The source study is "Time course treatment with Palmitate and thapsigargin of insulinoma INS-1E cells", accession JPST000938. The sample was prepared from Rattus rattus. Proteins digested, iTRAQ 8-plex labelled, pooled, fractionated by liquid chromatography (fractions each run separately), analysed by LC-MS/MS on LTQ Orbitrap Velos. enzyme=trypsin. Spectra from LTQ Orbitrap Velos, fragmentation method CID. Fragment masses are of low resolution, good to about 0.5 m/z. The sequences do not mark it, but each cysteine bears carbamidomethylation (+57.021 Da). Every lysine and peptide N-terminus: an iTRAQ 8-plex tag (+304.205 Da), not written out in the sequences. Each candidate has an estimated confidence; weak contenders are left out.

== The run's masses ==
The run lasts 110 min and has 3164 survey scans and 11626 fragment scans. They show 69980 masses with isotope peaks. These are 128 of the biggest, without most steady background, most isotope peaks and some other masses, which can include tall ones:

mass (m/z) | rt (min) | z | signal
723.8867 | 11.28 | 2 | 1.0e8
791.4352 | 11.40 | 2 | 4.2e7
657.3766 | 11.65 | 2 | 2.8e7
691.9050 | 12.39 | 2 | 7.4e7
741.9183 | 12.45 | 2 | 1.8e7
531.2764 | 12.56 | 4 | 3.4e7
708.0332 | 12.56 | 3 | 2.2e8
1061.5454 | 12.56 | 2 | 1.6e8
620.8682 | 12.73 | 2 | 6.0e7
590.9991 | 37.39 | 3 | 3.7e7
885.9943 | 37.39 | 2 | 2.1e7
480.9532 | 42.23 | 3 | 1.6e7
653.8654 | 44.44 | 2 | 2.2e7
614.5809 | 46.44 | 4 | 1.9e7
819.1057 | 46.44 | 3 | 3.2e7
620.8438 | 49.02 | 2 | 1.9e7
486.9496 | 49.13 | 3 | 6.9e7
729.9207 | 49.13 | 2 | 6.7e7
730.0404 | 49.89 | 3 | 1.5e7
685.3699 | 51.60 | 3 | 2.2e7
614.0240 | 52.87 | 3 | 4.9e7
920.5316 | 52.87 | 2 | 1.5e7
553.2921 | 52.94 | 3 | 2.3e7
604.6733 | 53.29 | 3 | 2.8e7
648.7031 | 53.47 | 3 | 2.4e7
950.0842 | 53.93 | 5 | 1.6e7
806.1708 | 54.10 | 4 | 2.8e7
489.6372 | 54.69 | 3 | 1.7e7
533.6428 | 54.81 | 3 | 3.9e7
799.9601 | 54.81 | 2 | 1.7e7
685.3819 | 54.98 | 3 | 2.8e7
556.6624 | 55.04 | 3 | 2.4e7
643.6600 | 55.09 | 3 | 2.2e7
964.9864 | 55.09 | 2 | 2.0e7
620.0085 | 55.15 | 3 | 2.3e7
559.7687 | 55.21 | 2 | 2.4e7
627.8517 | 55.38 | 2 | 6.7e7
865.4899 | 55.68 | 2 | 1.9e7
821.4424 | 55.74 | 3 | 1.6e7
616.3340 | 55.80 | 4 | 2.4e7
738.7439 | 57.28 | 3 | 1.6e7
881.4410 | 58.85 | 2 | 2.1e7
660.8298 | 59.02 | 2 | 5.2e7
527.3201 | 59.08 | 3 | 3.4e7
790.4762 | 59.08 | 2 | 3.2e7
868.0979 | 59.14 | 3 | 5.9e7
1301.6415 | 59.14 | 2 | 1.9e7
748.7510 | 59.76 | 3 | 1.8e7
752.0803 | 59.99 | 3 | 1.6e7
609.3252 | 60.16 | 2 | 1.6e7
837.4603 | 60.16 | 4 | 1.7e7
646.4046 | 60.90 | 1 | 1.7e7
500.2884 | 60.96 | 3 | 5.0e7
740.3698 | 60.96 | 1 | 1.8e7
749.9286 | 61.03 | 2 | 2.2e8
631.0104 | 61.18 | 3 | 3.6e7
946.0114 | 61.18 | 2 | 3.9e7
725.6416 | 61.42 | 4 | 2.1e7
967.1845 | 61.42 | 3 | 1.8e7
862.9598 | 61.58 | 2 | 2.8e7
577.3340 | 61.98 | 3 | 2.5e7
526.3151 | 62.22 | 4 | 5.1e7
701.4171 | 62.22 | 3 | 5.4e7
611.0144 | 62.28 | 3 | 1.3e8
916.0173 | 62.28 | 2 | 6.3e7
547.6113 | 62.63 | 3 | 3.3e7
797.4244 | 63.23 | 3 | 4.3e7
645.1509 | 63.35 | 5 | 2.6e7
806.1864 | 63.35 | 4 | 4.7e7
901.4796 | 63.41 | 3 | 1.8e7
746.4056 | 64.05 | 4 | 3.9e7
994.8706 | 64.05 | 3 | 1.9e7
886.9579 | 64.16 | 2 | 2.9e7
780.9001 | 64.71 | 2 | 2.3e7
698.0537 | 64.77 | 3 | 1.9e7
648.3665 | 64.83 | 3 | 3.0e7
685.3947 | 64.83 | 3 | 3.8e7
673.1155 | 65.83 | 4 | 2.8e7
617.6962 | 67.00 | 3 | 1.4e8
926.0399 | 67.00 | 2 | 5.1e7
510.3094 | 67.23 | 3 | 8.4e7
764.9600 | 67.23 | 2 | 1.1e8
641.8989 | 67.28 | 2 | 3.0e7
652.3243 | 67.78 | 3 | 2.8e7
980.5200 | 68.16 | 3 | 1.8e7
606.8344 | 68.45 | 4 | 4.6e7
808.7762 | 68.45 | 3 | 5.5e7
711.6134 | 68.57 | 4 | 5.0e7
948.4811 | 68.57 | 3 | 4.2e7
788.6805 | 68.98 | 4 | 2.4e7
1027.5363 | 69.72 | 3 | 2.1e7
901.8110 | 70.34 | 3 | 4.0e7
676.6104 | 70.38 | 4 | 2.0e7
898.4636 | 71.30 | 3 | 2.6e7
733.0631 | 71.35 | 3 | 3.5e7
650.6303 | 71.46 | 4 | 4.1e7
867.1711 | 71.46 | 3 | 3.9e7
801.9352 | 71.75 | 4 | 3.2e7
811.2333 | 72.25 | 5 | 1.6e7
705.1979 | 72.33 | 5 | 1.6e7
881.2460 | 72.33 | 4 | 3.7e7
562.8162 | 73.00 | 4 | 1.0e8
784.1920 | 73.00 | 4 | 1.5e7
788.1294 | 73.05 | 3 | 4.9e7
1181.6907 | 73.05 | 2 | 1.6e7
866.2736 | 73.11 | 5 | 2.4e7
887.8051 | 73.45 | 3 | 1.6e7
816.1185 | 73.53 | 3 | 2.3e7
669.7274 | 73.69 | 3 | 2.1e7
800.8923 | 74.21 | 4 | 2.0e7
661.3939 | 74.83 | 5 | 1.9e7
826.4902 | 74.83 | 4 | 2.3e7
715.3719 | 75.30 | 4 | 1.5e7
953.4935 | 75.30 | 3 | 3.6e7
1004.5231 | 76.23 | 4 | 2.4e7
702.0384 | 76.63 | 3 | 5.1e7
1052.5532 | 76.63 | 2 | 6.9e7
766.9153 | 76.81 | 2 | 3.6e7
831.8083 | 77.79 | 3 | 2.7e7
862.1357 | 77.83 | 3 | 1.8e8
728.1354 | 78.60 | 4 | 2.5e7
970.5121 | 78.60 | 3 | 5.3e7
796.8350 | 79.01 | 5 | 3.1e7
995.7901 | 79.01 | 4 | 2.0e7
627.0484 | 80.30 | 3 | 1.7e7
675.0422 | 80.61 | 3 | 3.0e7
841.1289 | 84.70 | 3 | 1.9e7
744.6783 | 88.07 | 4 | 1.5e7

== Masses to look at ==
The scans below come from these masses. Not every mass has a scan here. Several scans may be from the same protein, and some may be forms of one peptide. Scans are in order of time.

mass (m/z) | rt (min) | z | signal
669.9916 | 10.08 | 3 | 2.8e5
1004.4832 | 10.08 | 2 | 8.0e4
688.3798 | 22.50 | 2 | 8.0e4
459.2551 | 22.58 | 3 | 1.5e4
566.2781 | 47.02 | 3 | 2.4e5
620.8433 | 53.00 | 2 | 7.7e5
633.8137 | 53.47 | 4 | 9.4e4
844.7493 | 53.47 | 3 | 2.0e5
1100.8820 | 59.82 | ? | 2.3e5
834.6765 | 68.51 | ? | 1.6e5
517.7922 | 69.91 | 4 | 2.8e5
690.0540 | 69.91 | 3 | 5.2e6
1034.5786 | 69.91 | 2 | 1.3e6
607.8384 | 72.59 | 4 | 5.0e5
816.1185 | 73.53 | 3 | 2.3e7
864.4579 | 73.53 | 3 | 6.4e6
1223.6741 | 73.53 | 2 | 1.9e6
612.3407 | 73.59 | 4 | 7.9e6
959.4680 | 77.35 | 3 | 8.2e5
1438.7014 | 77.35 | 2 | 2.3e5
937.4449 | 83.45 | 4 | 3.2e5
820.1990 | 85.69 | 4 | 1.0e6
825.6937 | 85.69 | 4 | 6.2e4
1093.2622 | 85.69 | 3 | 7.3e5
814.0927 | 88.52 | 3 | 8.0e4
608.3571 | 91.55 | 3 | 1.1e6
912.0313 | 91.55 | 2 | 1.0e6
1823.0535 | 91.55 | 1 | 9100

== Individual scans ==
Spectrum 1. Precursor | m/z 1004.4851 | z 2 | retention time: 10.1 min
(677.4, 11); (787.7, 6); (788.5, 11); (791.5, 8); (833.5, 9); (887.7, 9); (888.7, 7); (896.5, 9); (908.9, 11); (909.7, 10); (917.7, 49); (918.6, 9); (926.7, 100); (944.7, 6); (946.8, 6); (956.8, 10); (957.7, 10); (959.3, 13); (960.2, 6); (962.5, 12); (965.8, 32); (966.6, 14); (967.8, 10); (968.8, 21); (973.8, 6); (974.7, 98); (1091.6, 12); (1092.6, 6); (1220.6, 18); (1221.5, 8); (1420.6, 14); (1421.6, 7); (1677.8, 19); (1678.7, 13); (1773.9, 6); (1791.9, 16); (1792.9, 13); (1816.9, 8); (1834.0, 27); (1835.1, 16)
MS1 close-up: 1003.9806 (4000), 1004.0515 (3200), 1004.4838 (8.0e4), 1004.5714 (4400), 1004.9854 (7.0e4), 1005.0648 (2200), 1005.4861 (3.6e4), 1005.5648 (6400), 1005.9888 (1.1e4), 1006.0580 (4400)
Fragment matches: y6 = 788.5, y12^2 = 787.7, b3 +ENE = 677.4, b4 +R = 833.5, b5 +E = 962.5, b6 +E = 1091.6, b7 +E = 1220.6, b9 +AE = 1420.6, b11 +QE = 1677.8, b12 +R = 1834.0, b5-18 = 944.7, b12-17 = 1816.9, y7 or b12^2 = 917.7, b6 iso1 = 1092.6, b7 iso1 = 1221.5, b9 iso1 = 1421.6, b11 iso1 = 1678.7, b12 iso1 = 1835.1
Peptide: ENEREEEAEQERR, 0.99
From: Neurosecretory protein VGF (Vgf, P20156, Rattus norvegicus)

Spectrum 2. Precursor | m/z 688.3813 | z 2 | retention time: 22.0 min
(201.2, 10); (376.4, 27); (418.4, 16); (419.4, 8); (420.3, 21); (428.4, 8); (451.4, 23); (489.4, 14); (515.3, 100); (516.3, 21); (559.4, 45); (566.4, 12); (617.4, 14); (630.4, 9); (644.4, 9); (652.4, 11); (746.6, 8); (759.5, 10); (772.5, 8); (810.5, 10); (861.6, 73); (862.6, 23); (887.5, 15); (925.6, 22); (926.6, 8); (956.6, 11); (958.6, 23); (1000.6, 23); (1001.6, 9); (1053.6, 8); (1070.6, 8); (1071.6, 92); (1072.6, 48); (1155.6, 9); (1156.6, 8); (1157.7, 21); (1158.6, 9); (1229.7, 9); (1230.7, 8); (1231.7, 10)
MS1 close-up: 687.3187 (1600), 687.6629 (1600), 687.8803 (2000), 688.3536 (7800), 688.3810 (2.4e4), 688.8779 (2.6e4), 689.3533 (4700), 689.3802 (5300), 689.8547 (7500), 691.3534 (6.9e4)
Fragment matches: y4 = 428.4, y5 +S = 515.3, y6 +D = 630.4, y7 +E = 759.5, y8 +Q = 887.5, y9 +L = 1000.6, b1 +A = 376.4, b2 +L = 489.4, b3 +Q = 617.4, b4 +E = 746.6, b5 +D = 861.6, y5 iso1 = 516.3, b5 iso1 = 862.6, y9 iso1 = 1001.6
Peptide: ALQEDSPGVR, 0.90
From: Zinc finger protein 637 (Zfp637, A0A8I6A6H3, Rattus norvegicus)

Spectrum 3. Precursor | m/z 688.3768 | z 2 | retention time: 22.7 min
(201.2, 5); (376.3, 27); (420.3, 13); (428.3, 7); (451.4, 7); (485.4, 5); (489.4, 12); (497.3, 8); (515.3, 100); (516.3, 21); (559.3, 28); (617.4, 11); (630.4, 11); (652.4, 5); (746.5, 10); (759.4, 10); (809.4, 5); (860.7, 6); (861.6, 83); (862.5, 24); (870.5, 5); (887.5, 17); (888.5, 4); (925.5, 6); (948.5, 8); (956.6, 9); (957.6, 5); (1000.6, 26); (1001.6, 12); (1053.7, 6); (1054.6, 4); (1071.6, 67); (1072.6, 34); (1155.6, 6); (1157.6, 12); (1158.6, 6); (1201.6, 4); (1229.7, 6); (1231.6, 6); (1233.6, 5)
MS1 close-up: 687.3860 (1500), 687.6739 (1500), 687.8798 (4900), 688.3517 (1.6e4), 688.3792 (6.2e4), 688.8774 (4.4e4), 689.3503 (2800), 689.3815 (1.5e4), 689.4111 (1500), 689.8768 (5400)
The same precursor as scan 2. Shared peaks include scan 2's b4, b5, y4, y5, y6, y7, y8 and y9.
Fragment matches: y4 = 428.3, y5 +S = 515.3, y6 +D = 630.4, y7 +E = 759.4, y8 +Q = 887.5, y9 +L = 1000.6, b1 +A = 376.3, b2 +L = 489.4, b3 +Q = 617.4, b4 +E = 746.5, b5 +D = 861.6, b6 +S = 948.5, b9 +PGV = 1201.6, y5-18 = 497.3, y8-17 = 870.5, y5 iso1 = 516.3, b5 iso1 = 862.5, y8 iso1 = 888.5, y9 iso1 = 1001.6
Peptide: ALQEDSPGVR, 0.99
From: Zinc finger protein 637 (Zfp637, A0A8I6A6H3, Rattus norvegicus)

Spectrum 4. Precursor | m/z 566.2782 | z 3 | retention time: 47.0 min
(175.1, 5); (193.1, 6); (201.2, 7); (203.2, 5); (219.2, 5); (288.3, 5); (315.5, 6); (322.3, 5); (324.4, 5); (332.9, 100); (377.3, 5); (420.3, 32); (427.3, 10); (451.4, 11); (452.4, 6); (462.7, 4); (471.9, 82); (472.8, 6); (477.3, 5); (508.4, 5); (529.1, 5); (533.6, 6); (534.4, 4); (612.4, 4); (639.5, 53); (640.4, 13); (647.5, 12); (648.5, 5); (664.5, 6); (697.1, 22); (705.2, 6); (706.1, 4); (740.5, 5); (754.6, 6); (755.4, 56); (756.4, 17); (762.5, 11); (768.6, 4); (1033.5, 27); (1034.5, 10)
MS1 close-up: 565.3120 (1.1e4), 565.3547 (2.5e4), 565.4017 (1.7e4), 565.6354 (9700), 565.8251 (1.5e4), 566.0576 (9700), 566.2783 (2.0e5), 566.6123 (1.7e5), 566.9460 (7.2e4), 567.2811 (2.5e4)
Fragment matches: y1 +R = 175.1, y2 +L = 288.3, y5 +GYR = 664.5, y5^2 = 332.9, y7^2 +YD = 471.9, y10^2 +GYD = 639.5, b1 +D = 420.3, b2 +G = 477.3, b4 +YD = 755.4, b6 +YD = 1033.5, y3-17 = 427.3, y5-17 = 647.5, b6-18^2 = 508.4, a3 = 612.4, y5-17 iso1 = 648.5, b4 iso1 = 756.4, b6 iso1 = 1034.5
Peptide: DGYDYDGYRLR, 0.99
From: Serine/arginine-rich splicing factor 1 (Srsf1, A0A8I6GMR8, Rattus norvegicus)

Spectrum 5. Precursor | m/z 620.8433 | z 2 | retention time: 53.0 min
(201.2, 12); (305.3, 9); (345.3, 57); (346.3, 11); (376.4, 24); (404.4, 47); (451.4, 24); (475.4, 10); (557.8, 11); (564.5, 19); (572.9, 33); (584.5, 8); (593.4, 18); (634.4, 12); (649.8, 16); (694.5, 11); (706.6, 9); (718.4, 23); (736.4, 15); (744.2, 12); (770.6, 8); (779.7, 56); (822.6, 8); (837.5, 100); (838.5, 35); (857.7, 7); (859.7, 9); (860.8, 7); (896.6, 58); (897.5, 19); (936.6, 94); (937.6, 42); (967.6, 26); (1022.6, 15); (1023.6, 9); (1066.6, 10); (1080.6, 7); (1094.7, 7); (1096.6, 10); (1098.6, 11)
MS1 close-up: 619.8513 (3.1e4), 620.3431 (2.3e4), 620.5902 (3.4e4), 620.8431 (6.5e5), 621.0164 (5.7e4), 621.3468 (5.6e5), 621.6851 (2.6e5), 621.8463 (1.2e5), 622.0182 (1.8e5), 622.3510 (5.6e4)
Fragment matches: y3 +AVR = 345.3, y6 +EFD = 736.4, y7 +T = 837.5, b1 +V = 404.4, b3 +TE = 634.4, b5 +FD = 896.6, b6 +A = 967.6, b7 +V = 1066.6, y6-18 = 718.4, a1 = 376.4, y7 iso1 = 838.5, b5 iso1 = 897.5
Peptide: VTEFDAVR, 0.99
From: Vacuolar protein sorting-associated protein 45 (Vps45, O08700, Rattus norvegicus)

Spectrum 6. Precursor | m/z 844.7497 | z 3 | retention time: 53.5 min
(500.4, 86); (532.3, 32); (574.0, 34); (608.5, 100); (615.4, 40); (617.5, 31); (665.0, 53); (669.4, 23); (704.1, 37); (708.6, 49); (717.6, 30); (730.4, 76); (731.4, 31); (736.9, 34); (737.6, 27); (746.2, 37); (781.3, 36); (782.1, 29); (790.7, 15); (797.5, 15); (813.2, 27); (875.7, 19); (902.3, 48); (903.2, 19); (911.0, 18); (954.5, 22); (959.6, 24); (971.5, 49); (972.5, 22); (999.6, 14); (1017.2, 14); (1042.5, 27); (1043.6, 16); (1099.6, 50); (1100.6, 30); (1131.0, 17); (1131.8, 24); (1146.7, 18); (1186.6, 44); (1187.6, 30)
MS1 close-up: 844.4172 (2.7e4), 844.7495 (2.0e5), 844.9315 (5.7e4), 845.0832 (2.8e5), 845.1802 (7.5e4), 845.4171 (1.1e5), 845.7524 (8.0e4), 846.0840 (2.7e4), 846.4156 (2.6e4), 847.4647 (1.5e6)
Fragment matches: y4 = 500.4, y5 +D = 615.4, y6 +D = 730.4, y8 +QI = 971.5, y9 +A = 1042.5, y10 +G = 1099.6, y11 +S = 1186.6, b2 +NL = 532.3, b3 +H = 669.4, b4 +Q = 797.5, b6 +SN(+0.98) = 999.6, b7 +F = 1146.7, b7^2 = 574.0, b8^2 +S = 617.5, b10^2 +LS = 717.6, b11^2 +G = 746.2, b12^2 +A = 781.3, b14^2 +QI = 902.3, b15^2 +D = 959.6, b16^2 +D = 1017.2, b18^2 +NN = 1131.0, y8-17 = 954.5, b10-18^2 = 708.6, y6 iso1 = 731.4, y8 iso1 = 972.5, y9 iso1 = 1043.6, y10 iso1 = 1100.6, y11 iso1 = 1187.6
Peptide: NLHQSN(+0.98)FSLSGAQIDDNNPR, 0.85; alternatively NLHQ(+0.98)SNFSLSGAQIDDNNPR, 0.10
Same sequence; the site is what is uncertain.
From: Dihydropyrimidinase-related protein 1 (Crmp1, Q62950, Rattus norvegicus)

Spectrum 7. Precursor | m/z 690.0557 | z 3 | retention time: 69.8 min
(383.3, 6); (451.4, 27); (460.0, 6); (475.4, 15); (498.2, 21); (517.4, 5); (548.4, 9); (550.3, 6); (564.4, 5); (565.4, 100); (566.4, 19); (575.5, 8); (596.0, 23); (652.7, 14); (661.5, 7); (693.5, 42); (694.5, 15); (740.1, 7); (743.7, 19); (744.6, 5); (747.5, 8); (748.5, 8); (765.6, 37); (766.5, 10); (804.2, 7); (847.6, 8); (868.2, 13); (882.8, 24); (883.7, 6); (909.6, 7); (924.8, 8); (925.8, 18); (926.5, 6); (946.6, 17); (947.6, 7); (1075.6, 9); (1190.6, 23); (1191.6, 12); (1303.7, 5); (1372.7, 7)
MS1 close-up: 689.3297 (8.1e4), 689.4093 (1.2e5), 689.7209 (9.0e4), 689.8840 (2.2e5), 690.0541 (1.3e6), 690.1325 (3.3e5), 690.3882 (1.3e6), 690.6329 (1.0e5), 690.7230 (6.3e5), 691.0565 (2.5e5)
Fragment matches: y1 +K = 451.4, y8 = 1303.7, y8^2 = 652.7, b4 = 765.6, b4-18 = 747.5, b7-18^2 = 564.4, y2-17 or b2-17 = 548.4, y2 or b2 = 565.4, b10-18^2 or y10-18^2 = 743.7, b4 iso1 = 766.5
Peptide: FLLSHENLNMNK, 0.30
From: URB1 ribosome biogenesis homolog (Urb1, D4A7S4, Rattus norvegicus), if the peptide is right

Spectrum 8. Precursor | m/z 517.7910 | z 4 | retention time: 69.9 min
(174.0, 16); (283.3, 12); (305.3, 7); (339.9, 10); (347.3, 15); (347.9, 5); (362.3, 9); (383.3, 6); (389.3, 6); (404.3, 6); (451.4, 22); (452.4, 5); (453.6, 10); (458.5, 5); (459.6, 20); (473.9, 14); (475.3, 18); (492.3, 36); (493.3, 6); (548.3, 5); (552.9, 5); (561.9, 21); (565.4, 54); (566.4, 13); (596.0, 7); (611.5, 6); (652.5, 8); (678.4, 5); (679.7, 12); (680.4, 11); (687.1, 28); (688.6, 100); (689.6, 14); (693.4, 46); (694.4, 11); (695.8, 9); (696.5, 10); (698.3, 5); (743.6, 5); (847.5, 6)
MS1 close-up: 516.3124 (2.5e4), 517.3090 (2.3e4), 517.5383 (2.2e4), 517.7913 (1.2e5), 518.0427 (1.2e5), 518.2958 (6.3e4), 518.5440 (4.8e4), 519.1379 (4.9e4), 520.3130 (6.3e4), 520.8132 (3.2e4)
Fragment matches: y1 +K = 451.4, y3 +MN = 696.5, y8^2 = 652.5, y9^2 +S = 695.8, y2^2 or b2^2 = 283.3, b3^2 or y3-18^2 = 339.9, y2 or b2 = 565.4, b9^2 or y9-18^2 = 687.1
Peptide: FLLSHENLNMNK, 0.95
From: URB1 ribosome biogenesis homolog (Urb1, D4A7S4, Rattus norvegicus)

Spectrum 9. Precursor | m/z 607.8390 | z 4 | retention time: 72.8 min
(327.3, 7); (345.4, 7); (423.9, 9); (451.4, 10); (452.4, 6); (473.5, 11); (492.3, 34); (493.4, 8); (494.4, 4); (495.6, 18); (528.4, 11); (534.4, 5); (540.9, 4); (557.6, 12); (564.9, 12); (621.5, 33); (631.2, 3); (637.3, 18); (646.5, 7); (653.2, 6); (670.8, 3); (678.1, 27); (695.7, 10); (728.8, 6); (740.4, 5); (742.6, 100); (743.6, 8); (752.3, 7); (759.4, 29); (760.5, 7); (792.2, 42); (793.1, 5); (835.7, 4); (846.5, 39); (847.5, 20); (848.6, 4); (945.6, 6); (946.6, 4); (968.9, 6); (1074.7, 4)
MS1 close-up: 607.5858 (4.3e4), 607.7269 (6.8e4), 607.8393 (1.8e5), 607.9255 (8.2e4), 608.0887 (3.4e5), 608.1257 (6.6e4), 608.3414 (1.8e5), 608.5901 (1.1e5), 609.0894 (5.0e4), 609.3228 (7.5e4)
Fragment matches: y3 +VAR = 345.4, y4 +M(+15.99) = 492.3, y7 +D(-18.01)GI = 759.4, y8^2 +S = 423.9, y9 +V = 945.6, y9^2 = 473.5, y10 +E = 1074.7, b4^2 = 564.9, b5^2 +I = 621.5, b6^2 +L = 678.1, b7^2 +E = 742.6, b8^2 +V = 792.2, b9^2 +S = 835.7, y3-18 = 327.3, y8 or y15^2 = 846.5, y4 iso1 = 493.4, y7 iso1 = 760.5, y9 iso1 = 946.6
Peptide: KFDEILEVSD(-18.01)GIM(+15.99)VAR, 0.75; alternatively KFDEILEVS(-18.01)DGIM(+15.99)VAR, 0.10
Same sequence; the site is what is uncertain.
From: Pyruvate kinase PKLR (Pklr, P12928, Rattus norvegicus)

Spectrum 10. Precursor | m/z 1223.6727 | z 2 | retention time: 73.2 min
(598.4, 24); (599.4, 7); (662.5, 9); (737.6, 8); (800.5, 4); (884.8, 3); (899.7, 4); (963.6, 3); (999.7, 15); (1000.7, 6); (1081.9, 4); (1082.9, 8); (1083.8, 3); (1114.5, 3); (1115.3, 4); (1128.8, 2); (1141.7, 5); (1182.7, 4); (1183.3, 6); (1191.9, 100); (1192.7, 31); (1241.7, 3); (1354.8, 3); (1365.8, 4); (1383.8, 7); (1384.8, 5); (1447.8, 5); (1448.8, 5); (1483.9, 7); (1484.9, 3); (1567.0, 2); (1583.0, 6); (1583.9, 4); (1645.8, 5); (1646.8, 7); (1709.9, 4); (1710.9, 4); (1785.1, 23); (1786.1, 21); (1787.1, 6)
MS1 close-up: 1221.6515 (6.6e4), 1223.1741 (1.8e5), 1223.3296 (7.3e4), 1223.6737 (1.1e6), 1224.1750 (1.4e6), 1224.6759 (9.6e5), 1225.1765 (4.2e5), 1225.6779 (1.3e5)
Fragment matches: y6 = 662.5, y9 +VSD = 963.6, y13 = 1447.8, y15 +FD = 1709.9, b1 +K = 737.6, b2 +F = 884.8, b3 +D = 999.7, b4 +E = 1128.8, b5 +I = 1241.7, b6 +L = 1354.8, b7 +E = 1483.9, b8 +V = 1583.0, b10 +SD = 1785.1, b3 iso1 = 1000.7, y13 iso1 = 1448.8, b7 iso1 = 1484.9, b8 iso1 = 1583.9, y15 iso1 = 1710.9, b10 iso1 = 1786.1
Peptide: KFDEILEVSDGIM(+15.99)VAR, 0.99
From: Pyruvate kinase PKLR (Pklr, P12928, Rattus norvegicus)

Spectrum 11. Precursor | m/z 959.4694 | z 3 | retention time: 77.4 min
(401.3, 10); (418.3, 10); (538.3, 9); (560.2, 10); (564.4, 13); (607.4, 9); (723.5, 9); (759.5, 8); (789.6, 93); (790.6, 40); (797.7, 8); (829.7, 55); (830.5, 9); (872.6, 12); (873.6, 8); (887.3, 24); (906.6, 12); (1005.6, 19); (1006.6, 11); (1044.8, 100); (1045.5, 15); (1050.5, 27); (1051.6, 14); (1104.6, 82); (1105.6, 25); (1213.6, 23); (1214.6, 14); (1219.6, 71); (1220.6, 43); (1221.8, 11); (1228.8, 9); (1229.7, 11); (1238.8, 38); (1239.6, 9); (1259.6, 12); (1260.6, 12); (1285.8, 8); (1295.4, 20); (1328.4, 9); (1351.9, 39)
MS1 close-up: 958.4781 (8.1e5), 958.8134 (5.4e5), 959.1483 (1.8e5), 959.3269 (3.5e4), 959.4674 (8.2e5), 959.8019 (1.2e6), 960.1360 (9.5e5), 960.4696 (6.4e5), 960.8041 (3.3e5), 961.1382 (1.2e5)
Fragment matches: y3 +ILR = 401.3, y4 +Y = 564.4, y6 +PQ = 789.6, y8 +NM(+15.99) = 1050.5, y9 +Y = 1213.6, y9^2 = 607.4, y13^2 = 829.7, y14^2 +D = 887.3, b3 +YQY = 759.5, b4 +F = 906.6, b5 +V = 1005.6, b6 +V = 1104.6, b7 +D = 1219.6, b14^2 = 1044.8, b17^2 +PQY = 1238.8, b18^2 +I = 1295.4, b19^2 +L = 1351.9, b17-18^2 = 1229.7, y6 iso1 = 790.6, b5 iso1 = 1006.6, y8 iso1 = 1051.6, b6 iso1 = 1105.6, y9 iso1 = 1214.6, b7 iso1 = 1220.6
Peptide: YQYFVVDPM(+15.99)AEYNM(+15.99)PQYILR, 0.99
From: Receptor-type tyrosine-protein phosphatase F (Ptprf, Q64604, Rattus norvegicus) (or a close relative)

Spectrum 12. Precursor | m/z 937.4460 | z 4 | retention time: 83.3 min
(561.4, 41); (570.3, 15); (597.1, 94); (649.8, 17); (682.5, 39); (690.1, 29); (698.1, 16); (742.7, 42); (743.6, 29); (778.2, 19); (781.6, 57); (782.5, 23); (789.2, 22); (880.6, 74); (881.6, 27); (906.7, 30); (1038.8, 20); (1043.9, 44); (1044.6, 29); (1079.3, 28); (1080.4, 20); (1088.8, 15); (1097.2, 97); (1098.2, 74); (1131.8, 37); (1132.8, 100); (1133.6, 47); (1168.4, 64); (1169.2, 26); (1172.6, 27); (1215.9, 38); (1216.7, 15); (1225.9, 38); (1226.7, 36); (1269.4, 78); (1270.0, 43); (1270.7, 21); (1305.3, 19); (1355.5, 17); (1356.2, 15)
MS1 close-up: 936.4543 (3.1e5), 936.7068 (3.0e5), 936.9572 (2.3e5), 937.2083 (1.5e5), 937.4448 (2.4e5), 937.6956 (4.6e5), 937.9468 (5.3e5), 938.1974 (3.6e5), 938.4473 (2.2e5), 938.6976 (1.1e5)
Fragment matches: none made
Peptide: unknown

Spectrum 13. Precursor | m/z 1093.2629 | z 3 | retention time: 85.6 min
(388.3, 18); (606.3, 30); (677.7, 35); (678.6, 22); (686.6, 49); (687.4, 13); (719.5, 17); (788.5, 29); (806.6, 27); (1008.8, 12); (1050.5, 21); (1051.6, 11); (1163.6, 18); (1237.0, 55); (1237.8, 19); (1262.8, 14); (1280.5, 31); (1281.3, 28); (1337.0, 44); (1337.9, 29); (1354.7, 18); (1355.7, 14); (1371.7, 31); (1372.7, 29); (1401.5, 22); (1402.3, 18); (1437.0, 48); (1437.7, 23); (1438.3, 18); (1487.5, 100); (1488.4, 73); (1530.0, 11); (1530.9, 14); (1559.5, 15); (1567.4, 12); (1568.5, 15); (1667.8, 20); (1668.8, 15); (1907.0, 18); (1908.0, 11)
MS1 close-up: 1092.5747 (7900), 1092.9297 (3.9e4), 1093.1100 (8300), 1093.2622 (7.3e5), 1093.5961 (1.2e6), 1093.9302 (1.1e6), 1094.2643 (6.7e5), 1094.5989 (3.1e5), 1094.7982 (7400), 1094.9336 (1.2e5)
Fragment matches: y12 = 1371.7, y12^2 = 686.6, y18^2 = 1008.8, y22^2 = 1237.0, y23^2 +S = 1280.5, y24^2 +L = 1337.0, y25^2 +E = 1401.5, y26^2 +A = 1437.0, b3 +TAE = 606.3, b4 +L = 719.5, b7 +SPF = 1050.5, b8 +I = 1163.6, b9 +V = 1262.8, b15 = 1907.0, y12-17 = 1354.7, y15-17 = 1667.8, b7 iso1 = 1051.6, y12-17 iso1 = 1355.7, y12 iso1 = 1372.7, y15-17 iso1 = 1668.8, b15 iso1 = 1908.0
Peptide: TAELSPFIVFIAPTDQGAETEALRQLR, 0.90
From: 55 kDa erythrocyte membrane protein (Mpp1, Q6F6B2, Rattus norvegicus)

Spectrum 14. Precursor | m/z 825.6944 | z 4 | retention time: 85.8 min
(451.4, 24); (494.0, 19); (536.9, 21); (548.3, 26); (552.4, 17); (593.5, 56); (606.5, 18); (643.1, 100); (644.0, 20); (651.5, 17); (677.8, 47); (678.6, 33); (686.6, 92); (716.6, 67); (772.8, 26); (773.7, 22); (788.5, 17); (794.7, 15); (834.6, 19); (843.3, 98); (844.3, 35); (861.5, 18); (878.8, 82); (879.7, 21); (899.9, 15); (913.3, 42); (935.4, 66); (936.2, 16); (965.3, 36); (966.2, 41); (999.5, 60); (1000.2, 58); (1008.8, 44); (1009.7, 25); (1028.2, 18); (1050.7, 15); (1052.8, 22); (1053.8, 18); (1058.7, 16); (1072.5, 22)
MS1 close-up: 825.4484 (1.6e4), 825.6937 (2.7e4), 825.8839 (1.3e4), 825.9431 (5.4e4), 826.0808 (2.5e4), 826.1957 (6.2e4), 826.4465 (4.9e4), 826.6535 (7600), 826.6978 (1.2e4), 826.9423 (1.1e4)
Fragment matches: none made
Peptide: no reliable match

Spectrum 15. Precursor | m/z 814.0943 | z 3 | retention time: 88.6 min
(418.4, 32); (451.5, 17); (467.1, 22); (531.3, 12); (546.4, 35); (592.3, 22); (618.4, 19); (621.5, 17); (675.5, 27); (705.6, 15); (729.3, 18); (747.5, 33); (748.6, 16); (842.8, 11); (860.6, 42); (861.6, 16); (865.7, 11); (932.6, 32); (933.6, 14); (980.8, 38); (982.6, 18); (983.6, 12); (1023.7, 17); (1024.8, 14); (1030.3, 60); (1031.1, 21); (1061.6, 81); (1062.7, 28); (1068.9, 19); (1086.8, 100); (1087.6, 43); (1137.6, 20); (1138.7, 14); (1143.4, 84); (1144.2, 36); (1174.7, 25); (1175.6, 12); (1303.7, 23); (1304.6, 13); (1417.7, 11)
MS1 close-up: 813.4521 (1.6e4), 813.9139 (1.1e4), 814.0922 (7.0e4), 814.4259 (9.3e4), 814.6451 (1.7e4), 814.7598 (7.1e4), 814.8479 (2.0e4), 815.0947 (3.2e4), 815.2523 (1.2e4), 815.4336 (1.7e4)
Fragment matches: y5 = 618.4, y6 +E = 747.5, y7 +I = 860.6, y8 +Y = 1023.7, y9 +N = 1137.6, b1 +L = 418.4, b2 +Q = 546.4, b3 +E = 675.5, b5 +QE = 932.6, b6 +E = 1061.6, b7 +L = 1174.7, b8 +E = 1303.7, b9 +N = 1417.7, b13^2 = 980.8, b14^2 +V = 1030.3, b15^2 +L = 1086.8, b16^2 +L = 1143.4, y6 iso1 = 748.6, y7 iso1 = 861.6, b5 iso1 = 933.6, y8 iso1 = 1024.8, b6 iso1 = 1062.7, y9 iso1 = 1138.7, b7 iso1 = 1175.6, b8 iso1 = 1304.6
Peptide: LQEQEELENYIEHVLLH, 0.99
From: Neurosecretory protein VGF (Vgf, P20156, Rattus norvegicus)

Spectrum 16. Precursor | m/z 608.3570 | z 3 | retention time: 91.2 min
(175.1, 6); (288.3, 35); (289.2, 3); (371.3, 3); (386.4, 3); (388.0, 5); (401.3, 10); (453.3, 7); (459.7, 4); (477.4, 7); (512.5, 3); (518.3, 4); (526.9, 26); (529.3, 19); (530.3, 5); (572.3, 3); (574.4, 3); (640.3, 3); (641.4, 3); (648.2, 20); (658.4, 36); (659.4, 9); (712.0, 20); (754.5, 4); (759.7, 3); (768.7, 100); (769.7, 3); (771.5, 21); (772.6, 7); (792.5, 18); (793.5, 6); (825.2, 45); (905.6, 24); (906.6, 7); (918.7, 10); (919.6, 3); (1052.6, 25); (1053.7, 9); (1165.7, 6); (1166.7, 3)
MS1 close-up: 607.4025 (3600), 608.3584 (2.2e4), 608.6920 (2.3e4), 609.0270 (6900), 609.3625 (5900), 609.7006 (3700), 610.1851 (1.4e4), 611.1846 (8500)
Fragment matches: y1 +R = 175.1, y2 +L = 288.3, y3 +L = 401.3, y4 +Q = 529.3, y5 +E = 658.4, y6 +L = 771.5, y6^2 = 386.4, y7 +F = 918.7, b2 +TA = 477.4, b5 +LSD = 792.5, b6 +L = 905.6, b6^2 = 453.3, b7 +F = 1052.6, b7^2 = 526.9, b8 +L = 1165.7, b9^2 +E = 648.2, b10^2 +Q = 712.0, b11^2 +L = 768.7, b12^2 +L = 825.2, y4-17 = 512.5, y6-17 = 754.5, b11-18^2 = 759.7, y4 iso1 = 530.3, y6 iso1 = 772.6, b5 iso1 = 793.5, b6 iso1 = 906.6, y7 iso1 = 919.6, b7 iso1 = 1053.7, b8 iso1 = 1166.7
Peptide: TALSDLFLEQLLR, 0.99
From: 55 kDa erythrocyte membrane protein (Mpp1, Q6F6B2, Rattus norvegicus)

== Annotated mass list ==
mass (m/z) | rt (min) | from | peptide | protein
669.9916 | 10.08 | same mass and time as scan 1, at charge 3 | ENEREEEAEQERR | Vgf
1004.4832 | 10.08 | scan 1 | ENEREEEAEQERR | Vgf
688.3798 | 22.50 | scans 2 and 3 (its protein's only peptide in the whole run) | ALQEDSPGVR | Zfp637 (rests on one peptide)
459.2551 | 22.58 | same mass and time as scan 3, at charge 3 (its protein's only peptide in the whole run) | ALQEDSPGVR | Zfp637 (rests on one peptide)
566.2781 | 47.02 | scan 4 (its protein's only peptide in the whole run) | DGYDYDGYRLR | Srsf1 (rests on one peptide)
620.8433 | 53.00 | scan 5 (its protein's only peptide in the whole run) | VTEFDAVR | Vps45 (rests on one peptide)
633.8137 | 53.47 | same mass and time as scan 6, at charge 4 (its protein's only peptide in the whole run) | NLHQSN(+0.98)FSLSGAQIDDNNPR (site uncertain) | Crmp1 (rests on one peptide)
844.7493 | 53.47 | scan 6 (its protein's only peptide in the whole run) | NLHQSN(+0.98)FSLSGAQIDDNNPR (site uncertain) | Crmp1 (rests on one peptide)
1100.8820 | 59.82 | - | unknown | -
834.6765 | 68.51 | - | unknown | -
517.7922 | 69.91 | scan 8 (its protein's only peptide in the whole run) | FLLSHENLNMNK | Urb1 (rests on one peptide)
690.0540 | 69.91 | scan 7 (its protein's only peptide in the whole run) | FLLSHENLNMNK (only a guess) | Urb1, if the peptide is right (rests on one peptide)
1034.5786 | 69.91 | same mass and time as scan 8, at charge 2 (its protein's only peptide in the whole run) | FLLSHENLNMNK | Urb1 (rests on one peptide)
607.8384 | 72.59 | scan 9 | KFDEILEVSD(-18.01)GIM(+15.99)VAR (site uncertain) | Pklr
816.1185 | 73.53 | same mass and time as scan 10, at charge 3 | KFDEILEVSDGIM(+15.99)VAR | Pklr
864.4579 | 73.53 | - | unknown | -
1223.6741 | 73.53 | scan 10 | KFDEILEVSDGIM(+15.99)VAR | Pklr
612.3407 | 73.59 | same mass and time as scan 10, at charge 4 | KFDEILEVSDGIM(+15.99)VAR | Pklr
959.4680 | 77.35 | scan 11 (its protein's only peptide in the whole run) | YQYFVVDPM(+15.99)AEYNM(+15.99)PQYILR | Ptprf (or a close relative) (rests on one peptide)
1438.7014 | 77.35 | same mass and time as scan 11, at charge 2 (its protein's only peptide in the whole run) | YQYFVVDPM(+15.99)AEYNM(+15.99)PQYILR | Ptprf (or a close relative) (rests on one peptide)
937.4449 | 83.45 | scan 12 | unknown | -
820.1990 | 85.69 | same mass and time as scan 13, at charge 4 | TAELSPFIVFIAPTDQGAETEALRQLR | Mpp1
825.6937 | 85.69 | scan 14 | unknown | -
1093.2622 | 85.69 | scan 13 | TAELSPFIVFIAPTDQGAETEALRQLR | Mpp1
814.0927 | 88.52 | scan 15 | LQEQEELENYIEHVLLH | Vgf
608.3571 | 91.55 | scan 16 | TALSDLFLEQLLR | Mpp1
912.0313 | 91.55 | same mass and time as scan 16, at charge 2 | TALSDLFLEQLLR | Mpp1
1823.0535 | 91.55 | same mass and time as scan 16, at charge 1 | TALSDLFLEQLLR | Mpp1

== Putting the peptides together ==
- Scans 1 and 15: 2 peptides of Neurosecretory protein VGF (Vgf, P20156, Rattus norvegicus). These scans cover residues 362-374 and 599-615 of its 617 residues.
- Scans 13 and 16: 2 peptides of 55 kDa erythrocyte membrane protein (Mpp1, Q6F6B2, Rattus norvegicus). These scans cover residues 21-33 and 391-417 of its 467 residues.